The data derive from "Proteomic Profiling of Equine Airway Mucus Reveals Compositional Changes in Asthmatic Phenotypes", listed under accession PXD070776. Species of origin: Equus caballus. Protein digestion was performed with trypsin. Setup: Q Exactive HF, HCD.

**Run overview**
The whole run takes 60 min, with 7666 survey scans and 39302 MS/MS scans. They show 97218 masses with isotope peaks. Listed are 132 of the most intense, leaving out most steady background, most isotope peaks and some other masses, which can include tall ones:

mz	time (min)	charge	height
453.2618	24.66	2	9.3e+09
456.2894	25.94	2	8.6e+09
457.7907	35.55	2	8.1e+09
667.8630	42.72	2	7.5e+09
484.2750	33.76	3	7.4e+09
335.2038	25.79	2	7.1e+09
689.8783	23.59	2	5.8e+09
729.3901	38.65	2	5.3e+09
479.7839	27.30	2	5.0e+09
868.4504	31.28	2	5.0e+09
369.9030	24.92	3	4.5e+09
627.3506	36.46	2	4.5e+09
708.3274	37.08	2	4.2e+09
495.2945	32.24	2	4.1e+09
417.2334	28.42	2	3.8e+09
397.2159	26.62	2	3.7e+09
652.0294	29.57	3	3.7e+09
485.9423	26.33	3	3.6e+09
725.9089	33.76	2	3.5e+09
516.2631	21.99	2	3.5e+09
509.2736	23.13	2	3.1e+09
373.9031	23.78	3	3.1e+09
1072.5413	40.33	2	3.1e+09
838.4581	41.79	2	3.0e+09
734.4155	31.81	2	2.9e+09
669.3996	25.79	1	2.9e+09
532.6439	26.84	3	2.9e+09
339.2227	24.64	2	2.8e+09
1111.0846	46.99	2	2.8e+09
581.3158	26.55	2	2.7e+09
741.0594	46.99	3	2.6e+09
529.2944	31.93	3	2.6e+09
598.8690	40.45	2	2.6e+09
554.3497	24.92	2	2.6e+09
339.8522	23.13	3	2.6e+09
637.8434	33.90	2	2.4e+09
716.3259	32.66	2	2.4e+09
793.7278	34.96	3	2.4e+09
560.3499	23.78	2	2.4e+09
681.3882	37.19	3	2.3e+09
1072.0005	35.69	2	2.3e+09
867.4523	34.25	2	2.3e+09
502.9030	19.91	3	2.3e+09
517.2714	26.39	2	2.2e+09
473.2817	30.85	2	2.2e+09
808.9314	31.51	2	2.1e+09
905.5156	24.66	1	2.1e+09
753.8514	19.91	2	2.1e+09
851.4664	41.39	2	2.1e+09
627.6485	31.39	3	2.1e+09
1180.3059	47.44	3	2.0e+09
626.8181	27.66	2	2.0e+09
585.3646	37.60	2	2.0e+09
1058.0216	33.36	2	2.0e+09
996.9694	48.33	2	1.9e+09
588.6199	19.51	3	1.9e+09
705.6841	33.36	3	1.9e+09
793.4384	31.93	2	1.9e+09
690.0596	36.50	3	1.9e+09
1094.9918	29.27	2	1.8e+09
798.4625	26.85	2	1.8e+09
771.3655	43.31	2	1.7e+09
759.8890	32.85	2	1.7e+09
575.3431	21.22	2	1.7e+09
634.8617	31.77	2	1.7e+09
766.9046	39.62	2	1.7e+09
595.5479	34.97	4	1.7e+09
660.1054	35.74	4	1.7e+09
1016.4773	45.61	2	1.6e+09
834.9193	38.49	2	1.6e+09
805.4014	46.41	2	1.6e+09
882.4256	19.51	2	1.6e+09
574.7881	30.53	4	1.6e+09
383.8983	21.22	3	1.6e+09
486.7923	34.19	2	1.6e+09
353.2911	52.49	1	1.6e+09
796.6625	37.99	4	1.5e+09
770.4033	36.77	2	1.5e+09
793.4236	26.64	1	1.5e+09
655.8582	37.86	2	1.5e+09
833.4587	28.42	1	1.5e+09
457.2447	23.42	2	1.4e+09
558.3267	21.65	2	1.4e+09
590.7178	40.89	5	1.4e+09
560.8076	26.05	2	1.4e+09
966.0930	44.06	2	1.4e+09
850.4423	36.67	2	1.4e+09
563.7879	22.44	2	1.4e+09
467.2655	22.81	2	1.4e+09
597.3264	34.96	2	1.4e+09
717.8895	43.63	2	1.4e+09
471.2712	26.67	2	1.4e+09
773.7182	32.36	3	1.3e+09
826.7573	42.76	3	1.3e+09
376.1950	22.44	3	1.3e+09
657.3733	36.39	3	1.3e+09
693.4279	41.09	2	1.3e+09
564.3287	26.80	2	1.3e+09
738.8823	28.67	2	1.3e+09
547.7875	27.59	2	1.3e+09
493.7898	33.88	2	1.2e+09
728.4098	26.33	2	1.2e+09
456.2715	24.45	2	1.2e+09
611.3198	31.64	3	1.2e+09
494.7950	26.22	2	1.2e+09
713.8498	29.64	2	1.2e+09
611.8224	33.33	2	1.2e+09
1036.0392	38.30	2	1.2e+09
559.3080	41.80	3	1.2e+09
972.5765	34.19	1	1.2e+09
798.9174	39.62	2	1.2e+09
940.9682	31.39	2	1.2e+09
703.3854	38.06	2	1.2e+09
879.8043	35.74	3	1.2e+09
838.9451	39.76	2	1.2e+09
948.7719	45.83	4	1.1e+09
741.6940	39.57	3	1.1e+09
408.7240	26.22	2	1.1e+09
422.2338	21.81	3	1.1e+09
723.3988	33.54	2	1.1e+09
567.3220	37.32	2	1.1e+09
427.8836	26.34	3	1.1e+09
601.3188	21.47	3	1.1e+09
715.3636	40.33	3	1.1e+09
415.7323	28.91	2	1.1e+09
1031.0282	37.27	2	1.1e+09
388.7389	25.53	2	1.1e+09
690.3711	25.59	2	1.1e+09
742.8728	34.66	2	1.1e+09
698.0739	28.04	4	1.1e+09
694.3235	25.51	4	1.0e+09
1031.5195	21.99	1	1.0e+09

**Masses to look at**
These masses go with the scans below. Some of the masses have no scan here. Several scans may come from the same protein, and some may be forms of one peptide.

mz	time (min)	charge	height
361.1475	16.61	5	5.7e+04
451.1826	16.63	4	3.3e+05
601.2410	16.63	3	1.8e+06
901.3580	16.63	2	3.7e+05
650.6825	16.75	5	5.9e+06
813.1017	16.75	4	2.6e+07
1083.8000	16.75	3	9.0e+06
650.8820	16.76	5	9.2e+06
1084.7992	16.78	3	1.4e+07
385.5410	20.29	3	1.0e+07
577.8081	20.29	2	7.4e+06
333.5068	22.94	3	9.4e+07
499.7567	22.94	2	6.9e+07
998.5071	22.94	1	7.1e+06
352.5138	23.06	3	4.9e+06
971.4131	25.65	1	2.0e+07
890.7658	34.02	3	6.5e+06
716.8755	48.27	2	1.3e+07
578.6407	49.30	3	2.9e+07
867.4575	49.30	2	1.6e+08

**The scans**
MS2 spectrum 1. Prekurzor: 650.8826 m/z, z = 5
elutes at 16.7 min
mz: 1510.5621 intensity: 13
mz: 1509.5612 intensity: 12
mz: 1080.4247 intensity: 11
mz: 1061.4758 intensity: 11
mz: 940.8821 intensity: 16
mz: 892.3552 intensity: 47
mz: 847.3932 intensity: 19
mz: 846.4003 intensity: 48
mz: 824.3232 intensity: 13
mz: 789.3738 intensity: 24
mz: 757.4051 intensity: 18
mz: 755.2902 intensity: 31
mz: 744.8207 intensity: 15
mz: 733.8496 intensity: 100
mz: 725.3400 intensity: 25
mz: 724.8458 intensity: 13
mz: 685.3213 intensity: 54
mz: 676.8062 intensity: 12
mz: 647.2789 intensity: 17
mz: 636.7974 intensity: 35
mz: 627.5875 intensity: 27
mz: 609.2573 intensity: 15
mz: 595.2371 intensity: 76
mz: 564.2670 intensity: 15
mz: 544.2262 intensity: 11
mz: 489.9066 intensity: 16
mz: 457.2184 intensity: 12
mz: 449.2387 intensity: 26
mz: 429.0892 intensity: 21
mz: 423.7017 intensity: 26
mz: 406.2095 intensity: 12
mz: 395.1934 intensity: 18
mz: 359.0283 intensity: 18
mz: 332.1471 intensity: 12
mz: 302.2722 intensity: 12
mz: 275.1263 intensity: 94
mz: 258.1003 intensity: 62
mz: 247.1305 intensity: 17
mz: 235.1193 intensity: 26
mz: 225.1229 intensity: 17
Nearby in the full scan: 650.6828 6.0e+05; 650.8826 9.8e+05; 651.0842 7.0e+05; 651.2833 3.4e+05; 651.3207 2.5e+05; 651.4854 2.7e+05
Peak assignments: 733.8496: y13++ | 275.1263: b2 | 595.2371: b15+++ | 685.3213: y12++ | 846.4003: y7 | 892.3552: b15++ | 636.7974: y11++ | 627.5875: b16+++ | 423.7017: y7++ | 235.1193: internal HP | 449.2387: y3 | 725.3400: y13-NH3++ | 789.3738: y6 | 395.1934: y6++ | 647.2789: parent-NH3^5 | 247.1305: a2 | 225.1229: y3++ | 940.8821: b16++ | 564.2670: y4 | 609.2573: b10++ | 724.8458: y13-H2O++ | 406.2095: internal PPPN | 332.1471: internal HGH | 457.2184: y12+++ | 676.8062: y12-NH3++ | 544.2262: internal PHGHD
Candidate: HHPHGHDFHDHGPC[Carbamidomethyl]DPPPNSQGPQDHHR at M+1
Conf.: 0.90
Lower-ranked matches: none
Protein: Histidine-rich glycoprotein (hrg, A0A915VF08)

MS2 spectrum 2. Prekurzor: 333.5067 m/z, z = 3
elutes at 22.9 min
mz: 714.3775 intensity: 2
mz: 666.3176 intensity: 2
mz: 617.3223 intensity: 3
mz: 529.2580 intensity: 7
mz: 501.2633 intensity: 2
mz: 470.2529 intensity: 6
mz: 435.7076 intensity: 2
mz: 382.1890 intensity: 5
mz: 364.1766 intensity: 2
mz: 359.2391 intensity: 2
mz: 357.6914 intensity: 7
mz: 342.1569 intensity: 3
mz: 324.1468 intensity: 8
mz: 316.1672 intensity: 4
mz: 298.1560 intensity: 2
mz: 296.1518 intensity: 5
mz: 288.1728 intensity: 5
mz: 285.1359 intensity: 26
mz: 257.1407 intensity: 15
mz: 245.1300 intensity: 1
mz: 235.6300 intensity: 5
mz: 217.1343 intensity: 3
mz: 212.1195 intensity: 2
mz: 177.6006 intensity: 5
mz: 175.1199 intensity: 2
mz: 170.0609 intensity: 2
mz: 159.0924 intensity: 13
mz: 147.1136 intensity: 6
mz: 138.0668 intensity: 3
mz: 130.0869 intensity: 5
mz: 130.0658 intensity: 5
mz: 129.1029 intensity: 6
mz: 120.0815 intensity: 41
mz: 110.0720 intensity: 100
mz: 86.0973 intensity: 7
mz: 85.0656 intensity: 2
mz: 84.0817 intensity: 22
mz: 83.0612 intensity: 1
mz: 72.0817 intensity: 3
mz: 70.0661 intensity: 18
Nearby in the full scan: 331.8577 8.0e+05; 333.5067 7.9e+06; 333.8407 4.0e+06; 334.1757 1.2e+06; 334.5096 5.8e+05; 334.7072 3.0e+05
Peak assignments: 110.0720: imm H | 120.0815: imm F | 285.1359: b2 | 84.0817: imm K-NH3 | 70.0661: imm P | 257.1407: a2 | 159.0924: imm W | 324.1468: internal HW | 529.2580: b4 | 357.6914: y5++ | 147.1136: y1 | 470.2529: y3 | 129.1029: y1-H2O | 296.1518: internal HW-CO | 235.6300: y3++ | 130.0869: y1-NH3 | 382.1890: b3 | 316.1672: y2-NH3 | 617.3223: y4 | 217.1343: internal FP-CO | 714.3775: y5 | 501.2633: a4 | 364.1766: b3-H2O | 666.3176: b5 | 245.1300: internal FP
Candidate: HFPFHWK
Conf.: 0.99
Lower-ranked matches: none
Protein: Histidine-rich glycoprotein (hrg, A0A915VF08)

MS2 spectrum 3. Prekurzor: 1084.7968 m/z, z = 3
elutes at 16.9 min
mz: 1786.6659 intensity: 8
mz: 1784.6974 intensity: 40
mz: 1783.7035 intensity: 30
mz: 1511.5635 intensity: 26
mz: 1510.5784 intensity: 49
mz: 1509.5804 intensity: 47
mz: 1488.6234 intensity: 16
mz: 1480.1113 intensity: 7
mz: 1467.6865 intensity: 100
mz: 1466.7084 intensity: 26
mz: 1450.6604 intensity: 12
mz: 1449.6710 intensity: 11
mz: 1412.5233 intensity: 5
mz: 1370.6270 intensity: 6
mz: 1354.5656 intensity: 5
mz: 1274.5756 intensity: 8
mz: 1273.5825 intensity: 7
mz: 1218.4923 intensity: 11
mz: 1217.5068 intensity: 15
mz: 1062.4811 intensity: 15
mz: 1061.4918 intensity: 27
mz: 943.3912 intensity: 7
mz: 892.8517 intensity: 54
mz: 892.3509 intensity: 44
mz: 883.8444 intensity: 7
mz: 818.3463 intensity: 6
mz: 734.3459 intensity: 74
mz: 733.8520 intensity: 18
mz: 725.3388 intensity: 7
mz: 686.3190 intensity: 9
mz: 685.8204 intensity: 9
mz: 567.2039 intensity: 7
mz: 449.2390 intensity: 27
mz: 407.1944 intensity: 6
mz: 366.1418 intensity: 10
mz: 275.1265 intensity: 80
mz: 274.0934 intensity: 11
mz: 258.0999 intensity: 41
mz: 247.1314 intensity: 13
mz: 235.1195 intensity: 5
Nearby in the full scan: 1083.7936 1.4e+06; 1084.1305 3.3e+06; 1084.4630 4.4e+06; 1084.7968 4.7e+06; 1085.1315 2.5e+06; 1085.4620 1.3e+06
Peak assignments: 1467.6865: y13 | 275.1265: b2 | 734.3459: y13++ | 892.8517: b15++ iso1 | 892.3509: b15++ | 1784.6974: b15 iso1 | 1783.7035: b15 | 1061.4918: y9 | 449.2390: y3 | 1488.6234: y26++ | 1217.5068: b10 | 247.1314: a2 | 1450.6604: y13-NH3 | 1449.6710: y13-H2O | 686.3190: y12++ iso1 | 685.8204: y12++ | 1274.5756: y11 iso1 | 1480.1113: y26-NH3++ | 1273.5825: y11 | 725.3388: y13-H2O++ | 818.3463: b7 | 1370.6270: y12 | 407.1944: internal DPPP | 235.1195: internal HP | 1354.5656: b11
Candidate: HHPHGHDFHDHGPC[Carbamidomethyl]DPPPN[Deamidated]SQGPQDHHR at M+2
Conf.: 0.80
Lower-ranked matches: none
Protein: Histidine-rich glycoprotein (hrg, A0A915VF08), if the peptide is right

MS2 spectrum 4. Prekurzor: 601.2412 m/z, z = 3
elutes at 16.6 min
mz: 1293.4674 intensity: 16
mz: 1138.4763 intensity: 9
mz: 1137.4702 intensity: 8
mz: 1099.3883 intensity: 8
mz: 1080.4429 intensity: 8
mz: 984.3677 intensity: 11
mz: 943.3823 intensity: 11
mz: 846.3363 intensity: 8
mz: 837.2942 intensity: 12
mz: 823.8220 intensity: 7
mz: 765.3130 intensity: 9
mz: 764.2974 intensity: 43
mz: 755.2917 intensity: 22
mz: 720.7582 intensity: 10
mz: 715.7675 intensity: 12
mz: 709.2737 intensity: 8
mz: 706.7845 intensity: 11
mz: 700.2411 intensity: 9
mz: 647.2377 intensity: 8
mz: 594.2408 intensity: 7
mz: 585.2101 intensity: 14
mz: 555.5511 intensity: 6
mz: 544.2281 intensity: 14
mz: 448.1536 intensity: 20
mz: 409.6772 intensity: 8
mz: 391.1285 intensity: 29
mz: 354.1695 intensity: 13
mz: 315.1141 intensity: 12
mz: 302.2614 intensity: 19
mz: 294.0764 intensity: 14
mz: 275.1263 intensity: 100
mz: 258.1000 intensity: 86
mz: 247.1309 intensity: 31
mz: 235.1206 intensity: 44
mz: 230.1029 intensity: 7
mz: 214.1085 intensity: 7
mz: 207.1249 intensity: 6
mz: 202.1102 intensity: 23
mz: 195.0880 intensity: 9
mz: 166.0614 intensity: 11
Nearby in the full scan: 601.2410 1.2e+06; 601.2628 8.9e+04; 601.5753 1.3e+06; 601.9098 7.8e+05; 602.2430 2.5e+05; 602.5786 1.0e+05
Peak assignments: 275.1263: b2 | 235.1206: internal HP | 764.2974: y13++ | 247.1309: a2 | 391.1285: y3 | 755.2917: y13-H2O++ | 448.1536: y4 | 1293.4674: y11 | 585.2101: y5 | 544.2281: internal PHGHD | 294.0764: y2 | 354.1695: b3-H2O | 315.1141: internal GPC[Carbamidomethyl] | 715.7675: y12++ | 837.2942: y7 | 984.3677: y8 | 195.0880: internal HG | 700.2411: y6 | 1099.3883: y9 | 647.2377: y11++ | 409.6772: b7++ | 823.8220: y14-H2O++ | 555.5511: y14+++ | 207.1249: internal HP-CO
Candidate: HHPHGHDFHDHGPC[Carbamidomethyl]D
Conf.: 0.99
Lower-ranked matches: none
Protein: Histidine-rich glycoprotein (hrg, A0A915VF08)

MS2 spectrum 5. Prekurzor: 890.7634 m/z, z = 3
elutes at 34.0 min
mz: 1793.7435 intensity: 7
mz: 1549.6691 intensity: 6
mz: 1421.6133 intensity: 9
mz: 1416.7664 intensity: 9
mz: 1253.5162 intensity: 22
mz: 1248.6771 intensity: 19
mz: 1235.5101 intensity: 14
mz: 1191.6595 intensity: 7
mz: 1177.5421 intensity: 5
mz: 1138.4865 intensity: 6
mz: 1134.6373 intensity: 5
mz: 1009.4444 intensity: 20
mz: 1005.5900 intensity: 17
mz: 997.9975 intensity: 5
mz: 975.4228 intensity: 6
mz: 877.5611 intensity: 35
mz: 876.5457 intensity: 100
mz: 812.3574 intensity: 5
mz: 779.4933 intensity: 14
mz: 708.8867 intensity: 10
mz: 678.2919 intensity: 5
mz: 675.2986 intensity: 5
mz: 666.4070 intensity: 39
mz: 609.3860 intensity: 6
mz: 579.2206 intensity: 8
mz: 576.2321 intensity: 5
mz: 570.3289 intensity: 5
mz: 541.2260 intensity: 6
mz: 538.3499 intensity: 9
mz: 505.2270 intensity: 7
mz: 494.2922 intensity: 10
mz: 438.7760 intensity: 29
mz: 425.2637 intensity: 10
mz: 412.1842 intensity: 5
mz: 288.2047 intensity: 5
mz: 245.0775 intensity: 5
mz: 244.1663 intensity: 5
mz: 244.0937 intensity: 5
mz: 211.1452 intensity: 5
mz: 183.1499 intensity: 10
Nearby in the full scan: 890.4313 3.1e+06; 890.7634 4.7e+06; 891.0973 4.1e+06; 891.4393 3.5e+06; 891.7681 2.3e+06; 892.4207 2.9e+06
Peak assignments: 876.5457: y8 | 666.4070: y6 | 438.7760: y8++ | 1253.5162: b10 | 1248.6771: y12 | 1005.5900: y9 | 779.4933: y7 | 1235.5101: b10-H2O | 708.8867: y14++ | 425.2637: y3 | 183.1499: internal PL-CO | 494.2922: y9-H2O++ | 538.3499: y4 | 1416.7664: y14 | 1421.6133: b12 | 579.2206: internal HYYD | 1793.7435: b16 | 1191.6595: y11 | 609.3860: y5 | 1138.4865: b9 | 975.4228: b8 | 541.2260: internal PAGGEE | 244.0937: internal GGE | 245.0775: b2 | 288.2047: y2 | 675.2986: b6 | 997.9975: y18++ | 812.3574: b7 | 1134.6373: y10 | 576.2321: b5 | 412.1842: internal PAGGE | 211.1452: internal PL
Candidate: EDPAYVHYYDPAGGEEPLGAIHLR at M+1
Conf.: 0.99
Lower-ranked matches: none
Protein: Pleckstrin (PLEK, A0A9L0T257)

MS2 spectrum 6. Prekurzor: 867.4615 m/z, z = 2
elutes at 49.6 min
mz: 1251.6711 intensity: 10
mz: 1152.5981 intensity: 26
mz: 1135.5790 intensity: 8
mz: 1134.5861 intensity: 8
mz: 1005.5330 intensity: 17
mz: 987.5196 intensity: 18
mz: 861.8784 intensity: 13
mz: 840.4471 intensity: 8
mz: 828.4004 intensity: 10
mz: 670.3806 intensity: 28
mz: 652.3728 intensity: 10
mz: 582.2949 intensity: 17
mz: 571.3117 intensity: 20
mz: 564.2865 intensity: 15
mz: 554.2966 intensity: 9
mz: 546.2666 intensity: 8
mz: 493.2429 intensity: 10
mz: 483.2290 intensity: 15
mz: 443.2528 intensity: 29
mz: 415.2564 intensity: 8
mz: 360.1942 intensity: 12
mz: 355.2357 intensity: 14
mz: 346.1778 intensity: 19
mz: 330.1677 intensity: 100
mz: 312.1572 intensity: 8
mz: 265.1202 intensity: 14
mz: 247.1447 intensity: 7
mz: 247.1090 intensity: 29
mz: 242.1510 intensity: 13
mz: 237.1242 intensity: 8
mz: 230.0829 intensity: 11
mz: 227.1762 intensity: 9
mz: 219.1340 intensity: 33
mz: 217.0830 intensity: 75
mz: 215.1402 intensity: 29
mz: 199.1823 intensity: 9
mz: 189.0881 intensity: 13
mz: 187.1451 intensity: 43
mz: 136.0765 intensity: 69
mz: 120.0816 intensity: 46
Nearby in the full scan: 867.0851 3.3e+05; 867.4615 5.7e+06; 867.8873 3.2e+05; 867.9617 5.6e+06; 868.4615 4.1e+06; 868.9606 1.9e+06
Peak assignments: 330.1677: b3 | 217.0830: b2 | 136.0765: imm Y | 120.0816: imm F | 187.1451: internal TI-CO | 219.1340: y2 | 215.1402: internal TI | 443.2528: b4 | 247.1090: internal YT-H2O | 670.3806: b6 | 1152.5981: b10 | 571.3117: b5 | 987.5196: b9-H2O | 1005.5330: b9 | 483.2290: internal STFF | 355.2357: internal LLQ | 265.1202: internal YT | 242.1510: internal LQ | 189.0881: a2 | 652.3728: b6-H2O | 1251.6711: b11 | 227.1762: internal LL | 199.1823: internal LL-CO | 840.4471: b8-H2O | 1135.5790: b10-NH3 | 1134.5861: b10-H2O | 415.2564: a4 | 312.1572: b3-H2O | 237.1242: internal YT-CO | 247.1447: internal FV
Candidate: SELLQVSTFFVYTIS
Conf.: 0.99
Lower-ranked matches: none
Protein: Histidine-rich glycoprotein (hrg, A0A915VF08)

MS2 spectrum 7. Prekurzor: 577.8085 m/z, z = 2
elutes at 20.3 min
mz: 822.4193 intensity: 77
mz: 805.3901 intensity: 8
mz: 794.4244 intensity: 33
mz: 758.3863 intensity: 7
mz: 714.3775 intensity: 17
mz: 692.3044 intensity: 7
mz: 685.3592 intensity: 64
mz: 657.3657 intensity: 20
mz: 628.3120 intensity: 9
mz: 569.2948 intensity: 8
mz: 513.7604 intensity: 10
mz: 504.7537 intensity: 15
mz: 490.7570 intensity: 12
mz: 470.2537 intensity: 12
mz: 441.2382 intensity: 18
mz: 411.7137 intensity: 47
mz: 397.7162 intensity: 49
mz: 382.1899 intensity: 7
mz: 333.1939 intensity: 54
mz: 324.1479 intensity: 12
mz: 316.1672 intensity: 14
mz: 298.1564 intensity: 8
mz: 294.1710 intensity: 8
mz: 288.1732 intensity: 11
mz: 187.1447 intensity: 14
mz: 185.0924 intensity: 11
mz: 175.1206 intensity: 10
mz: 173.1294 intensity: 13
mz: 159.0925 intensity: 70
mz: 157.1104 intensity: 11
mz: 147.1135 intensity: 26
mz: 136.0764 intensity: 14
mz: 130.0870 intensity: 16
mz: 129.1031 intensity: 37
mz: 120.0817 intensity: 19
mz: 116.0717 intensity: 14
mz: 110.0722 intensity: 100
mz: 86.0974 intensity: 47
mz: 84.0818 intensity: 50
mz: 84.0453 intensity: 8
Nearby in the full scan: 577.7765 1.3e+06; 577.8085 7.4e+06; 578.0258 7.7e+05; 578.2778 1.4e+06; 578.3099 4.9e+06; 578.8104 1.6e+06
Relative to scan 2, this peptide measures about 156.10 Da heavier. Shared peaks include scan 2's y1, y3 and y5. Moved by the same mass: scan 2's b2 to 441.2382 (b3 here), b4 to 685.3592 (b5 here), b5 to 822.4193 (b6 here).
Peak assignments: 110.0722: imm H | 822.4193: b6 | 159.0925: imm W | 685.3592: b5 | 333.1939: y2 | 84.0818: imm K-NH3 | 411.7137: b6++ | 129.1031: y1-H2O | 794.4244: a6 | 147.1135: y1 | 657.3657: a5 | 120.0817: imm F | 441.2382: b3 | 714.3775: y5 | 130.0870: y1-NH3 | 504.7537: b7++ | 316.1672: y2-NH3 | 324.1479: internal HW | 470.2537: y3 | 569.2948: parent-NH3++ | 294.1710: b2 | 805.3901: b6-NH3 | 382.1899: internal HFP
Candidate: RHFPFHWK
Conf.: 0.99
Lower-ranked matches: none
Protein: Histidine-rich glycoprotein (hrg, A0A915VF08)

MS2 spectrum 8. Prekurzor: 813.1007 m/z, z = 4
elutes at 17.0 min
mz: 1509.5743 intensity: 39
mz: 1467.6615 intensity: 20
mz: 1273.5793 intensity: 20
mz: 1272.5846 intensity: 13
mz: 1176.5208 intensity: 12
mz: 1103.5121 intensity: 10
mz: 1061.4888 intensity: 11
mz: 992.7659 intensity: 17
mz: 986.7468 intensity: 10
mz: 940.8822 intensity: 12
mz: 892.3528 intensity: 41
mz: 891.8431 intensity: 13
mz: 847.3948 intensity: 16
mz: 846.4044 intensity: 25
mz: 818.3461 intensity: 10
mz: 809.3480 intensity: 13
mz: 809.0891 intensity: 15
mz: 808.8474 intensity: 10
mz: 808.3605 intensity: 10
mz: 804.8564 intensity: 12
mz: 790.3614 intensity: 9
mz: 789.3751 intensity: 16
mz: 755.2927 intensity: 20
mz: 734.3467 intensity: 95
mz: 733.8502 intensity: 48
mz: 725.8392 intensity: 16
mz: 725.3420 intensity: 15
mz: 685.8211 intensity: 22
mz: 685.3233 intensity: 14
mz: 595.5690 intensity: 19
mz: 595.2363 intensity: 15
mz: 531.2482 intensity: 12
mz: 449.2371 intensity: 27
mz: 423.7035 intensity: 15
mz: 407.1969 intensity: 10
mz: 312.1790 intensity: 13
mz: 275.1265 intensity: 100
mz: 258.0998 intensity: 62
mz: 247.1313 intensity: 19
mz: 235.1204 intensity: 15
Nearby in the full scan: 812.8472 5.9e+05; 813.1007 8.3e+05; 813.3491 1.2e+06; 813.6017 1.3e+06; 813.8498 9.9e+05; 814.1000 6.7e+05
Peak assignments: 275.1265: b2 | 733.8502: y13++ | 892.3528: b15++ | 449.2371: y3 | 846.4044: y7 | 685.8211: y12++ iso1 | 1273.5793: y11 iso1 | 247.1313: a2 | 595.5690: b15+++ iso1 | 725.8392: y13-NH3++ iso1 | 789.3751: y6 | 725.3420: y13-NH3++ | 423.7035: y7++ | 235.1204: internal HP | 595.2363: b15+++ | 685.3233: y12++ | 1272.5846: y11 | 312.1790: y2 | 531.2482: y9++ | 940.8822: b16++ | 1061.4888: y9 | 818.3461: b7 | 808.8474: parent-NH3++++ | 407.1969: internal DPPP
Candidate: HHPHGHDFHDHGPC[Carbamidomethyl]DPPPNSQGPQDHHR
Conf.: 0.90
Lower-ranked matches: none
Protein: Histidine-rich glycoprotein (hrg, A0A915VF08)

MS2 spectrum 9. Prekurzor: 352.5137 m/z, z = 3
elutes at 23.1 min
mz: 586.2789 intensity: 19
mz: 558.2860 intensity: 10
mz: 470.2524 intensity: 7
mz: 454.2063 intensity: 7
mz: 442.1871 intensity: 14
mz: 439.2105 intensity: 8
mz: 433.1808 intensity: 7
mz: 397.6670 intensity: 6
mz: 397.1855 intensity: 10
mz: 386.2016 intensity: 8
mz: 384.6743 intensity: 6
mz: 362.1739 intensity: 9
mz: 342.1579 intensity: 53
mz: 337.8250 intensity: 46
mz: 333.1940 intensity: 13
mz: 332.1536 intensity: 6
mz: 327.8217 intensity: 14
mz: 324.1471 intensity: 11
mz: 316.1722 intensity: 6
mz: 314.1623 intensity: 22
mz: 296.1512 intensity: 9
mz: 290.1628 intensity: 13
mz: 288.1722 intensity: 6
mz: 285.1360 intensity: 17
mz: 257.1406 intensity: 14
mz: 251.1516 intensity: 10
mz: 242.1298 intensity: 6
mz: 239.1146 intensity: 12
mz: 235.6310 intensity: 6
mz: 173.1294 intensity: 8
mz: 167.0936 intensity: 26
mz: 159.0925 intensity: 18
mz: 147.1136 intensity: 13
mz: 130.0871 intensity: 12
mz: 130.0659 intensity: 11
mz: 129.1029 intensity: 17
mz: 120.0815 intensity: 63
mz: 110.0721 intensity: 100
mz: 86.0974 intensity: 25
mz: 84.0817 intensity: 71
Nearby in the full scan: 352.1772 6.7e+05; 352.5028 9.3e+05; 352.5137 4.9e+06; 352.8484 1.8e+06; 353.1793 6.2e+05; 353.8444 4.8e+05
Peak assignments: none made
Candidate: none found

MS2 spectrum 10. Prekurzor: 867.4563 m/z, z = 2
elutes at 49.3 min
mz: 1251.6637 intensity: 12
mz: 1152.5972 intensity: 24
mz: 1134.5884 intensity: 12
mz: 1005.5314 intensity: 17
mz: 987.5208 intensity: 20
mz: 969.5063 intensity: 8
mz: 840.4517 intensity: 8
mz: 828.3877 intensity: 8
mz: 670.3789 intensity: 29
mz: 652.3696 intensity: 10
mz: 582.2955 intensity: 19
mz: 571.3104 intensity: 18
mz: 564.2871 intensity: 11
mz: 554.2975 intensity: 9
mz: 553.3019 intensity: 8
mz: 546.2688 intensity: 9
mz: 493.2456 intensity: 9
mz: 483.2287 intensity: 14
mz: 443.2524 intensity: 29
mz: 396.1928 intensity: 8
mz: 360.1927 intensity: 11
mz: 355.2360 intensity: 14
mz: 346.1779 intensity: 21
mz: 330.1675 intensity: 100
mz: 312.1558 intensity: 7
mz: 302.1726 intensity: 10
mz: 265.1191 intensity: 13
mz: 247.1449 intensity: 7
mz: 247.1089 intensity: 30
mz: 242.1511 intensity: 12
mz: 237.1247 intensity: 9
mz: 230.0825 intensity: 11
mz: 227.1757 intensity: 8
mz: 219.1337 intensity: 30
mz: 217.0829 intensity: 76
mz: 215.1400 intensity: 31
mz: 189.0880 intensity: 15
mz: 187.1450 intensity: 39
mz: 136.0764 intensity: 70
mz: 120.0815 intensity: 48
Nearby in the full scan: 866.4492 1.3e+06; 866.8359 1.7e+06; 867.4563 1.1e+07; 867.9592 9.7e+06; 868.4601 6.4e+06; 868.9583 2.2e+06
The same precursor as scan 6 and at about the same time. Recurring here: scan 6's b3, b4, b5, b6, b9, b10, b11 and y2.
Peak assignments: 330.1675: b3 | 217.0829: b2 | 136.0764: imm Y | 120.0815: imm F | 187.1450: internal TI-CO | 215.1400: internal TI | 247.1089: internal YT-H2O | 219.1337: y2 | 443.2524: b4 | 670.3789: b6 | 1152.5972: b10 | 987.5208: b9-H2O | 571.3104: b5 | 1005.5314: b9 | 189.0880: a2 | 355.2360: internal LLQ | 483.2287: internal STFF | 265.1191: internal YT | 242.1511: internal LQ | 1134.5884: b10-H2O | 1251.6637: b11 | 652.3696: b6-H2O | 302.1726: a3 | 237.1247: internal YT-CO | 840.4517: b8-H2O | 553.3019: b5-H2O | 227.1757: internal LL | 396.1928: internal TFF | 247.1449: internal FV | 312.1558: b3-H2O
Candidate: SELLQVSTFFVYTIS
Conf.: 0.99
Lower-ranked matches: none
Protein: Histidine-rich glycoprotein (hrg, A0A915VF08)

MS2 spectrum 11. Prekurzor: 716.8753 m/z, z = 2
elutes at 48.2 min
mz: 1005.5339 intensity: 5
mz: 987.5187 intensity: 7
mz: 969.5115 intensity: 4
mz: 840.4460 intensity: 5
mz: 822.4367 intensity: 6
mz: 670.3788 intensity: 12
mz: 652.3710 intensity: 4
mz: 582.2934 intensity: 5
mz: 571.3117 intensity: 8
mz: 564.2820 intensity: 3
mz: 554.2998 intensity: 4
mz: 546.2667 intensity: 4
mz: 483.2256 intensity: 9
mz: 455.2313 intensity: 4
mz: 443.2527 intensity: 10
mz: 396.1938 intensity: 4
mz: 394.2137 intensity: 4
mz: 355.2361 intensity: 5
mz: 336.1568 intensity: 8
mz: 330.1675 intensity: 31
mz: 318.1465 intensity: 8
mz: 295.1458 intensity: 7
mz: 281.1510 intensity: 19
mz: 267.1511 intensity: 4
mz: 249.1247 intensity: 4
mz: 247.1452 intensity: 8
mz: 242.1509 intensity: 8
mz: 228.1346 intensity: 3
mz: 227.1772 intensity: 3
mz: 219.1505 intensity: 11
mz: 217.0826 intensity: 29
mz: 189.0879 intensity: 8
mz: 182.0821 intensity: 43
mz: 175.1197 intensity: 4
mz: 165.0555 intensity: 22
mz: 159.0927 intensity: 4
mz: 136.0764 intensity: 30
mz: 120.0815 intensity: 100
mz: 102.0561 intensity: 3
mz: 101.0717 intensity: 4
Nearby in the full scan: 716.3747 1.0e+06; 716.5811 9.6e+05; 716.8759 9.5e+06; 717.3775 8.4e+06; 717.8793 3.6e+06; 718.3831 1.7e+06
Against scan 10, this peptide measures about 301.16 Da lighter. The peaks in common include that scan's b2, b3, b4, b5, b6 and b9.
Peak assignments: 120.0815: imm F | 182.0821: y1 | 330.1675: b3 | 136.0764: imm Y | 217.0826: b2 | 281.1510: y2 | 670.3788: b6 | 219.1505: internal FV-CO | 443.2527: b4 | 483.2256: internal STFF | 318.1465: internal STF-H2O | 571.3117: b5 | 336.1568: internal STF | 247.1452: internal FV | 189.0879: a2 | 242.1509: internal LQ | 987.5187: b9-H2O | 295.1458: internal FF | 355.2361: internal LLQ | 840.4460: b8-H2O | 1005.5339: b9 | 267.1511: internal FF-CO | 249.1247: internal TF | 101.0717: imm Q | 396.1938: internal TFF | 652.3710: b6-H2O | 394.2137: internal FFV | 227.1772: internal LL | 228.1346: internal QV | 102.0561: imm E
Candidate: SELLQVSTFFVY
Conf.: 0.99
Lower-ranked matches: none
Protein: Histidine-rich glycoprotein (hrg, A0A915VF08)

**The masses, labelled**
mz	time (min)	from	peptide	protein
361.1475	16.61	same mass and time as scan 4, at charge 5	HHPHGHDFHDHGPC[Carbamidomethyl]D	hrg
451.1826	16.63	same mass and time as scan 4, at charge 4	HHPHGHDFHDHGPC[Carbamidomethyl]D	hrg
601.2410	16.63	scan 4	HHPHGHDFHDHGPC[Carbamidomethyl]D	hrg
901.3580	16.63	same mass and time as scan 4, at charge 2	HHPHGHDFHDHGPC[Carbamidomethyl]D	hrg
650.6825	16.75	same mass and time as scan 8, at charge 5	HHPHGHDFHDHGPC[Carbamidomethyl]DPPPNSQGPQDHHR	hrg
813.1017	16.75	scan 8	HHPHGHDFHDHGPC[Carbamidomethyl]DPPPNSQGPQDHHR	hrg
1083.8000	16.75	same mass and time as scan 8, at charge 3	HHPHGHDFHDHGPC[Carbamidomethyl]DPPPNSQGPQDHHR	hrg
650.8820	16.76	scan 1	HHPHGHDFHDHGPC[Carbamidomethyl]DPPPNSQGPQDHHR at M+1	hrg
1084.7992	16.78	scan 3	HHPHGHDFHDHGPC[Carbamidomethyl]DPPPN[Deamidated]SQGPQDHHR at M+2 (uncertain)	hrg, if the peptide is right
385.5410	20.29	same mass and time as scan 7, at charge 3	RHFPFHWK	hrg
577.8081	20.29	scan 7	RHFPFHWK	hrg
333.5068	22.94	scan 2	HFPFHWK	hrg
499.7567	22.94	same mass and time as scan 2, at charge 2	HFPFHWK	hrg
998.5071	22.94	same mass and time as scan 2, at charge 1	HFPFHWK	hrg
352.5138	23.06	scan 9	not assigned	-
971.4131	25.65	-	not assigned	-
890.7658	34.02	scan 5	EDPAYVHYYDPAGGEEPLGAIHLR at M+1	PLEK
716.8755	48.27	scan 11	SELLQVSTFFVY	hrg
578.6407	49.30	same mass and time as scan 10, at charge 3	SELLQVSTFFVYTIS	hrg
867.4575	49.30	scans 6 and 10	SELLQVSTFFVYTIS	hrg

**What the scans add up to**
- Scans 1, 2, 4, 6, 7, 8, 10 and 11: 6 peptides of Histidine-rich glycoprotein (hrg, A0A915VF08). These scans cover residues 385-412, 430-437 and 494-508 of its 509 residues. Scan 3 may belong here too.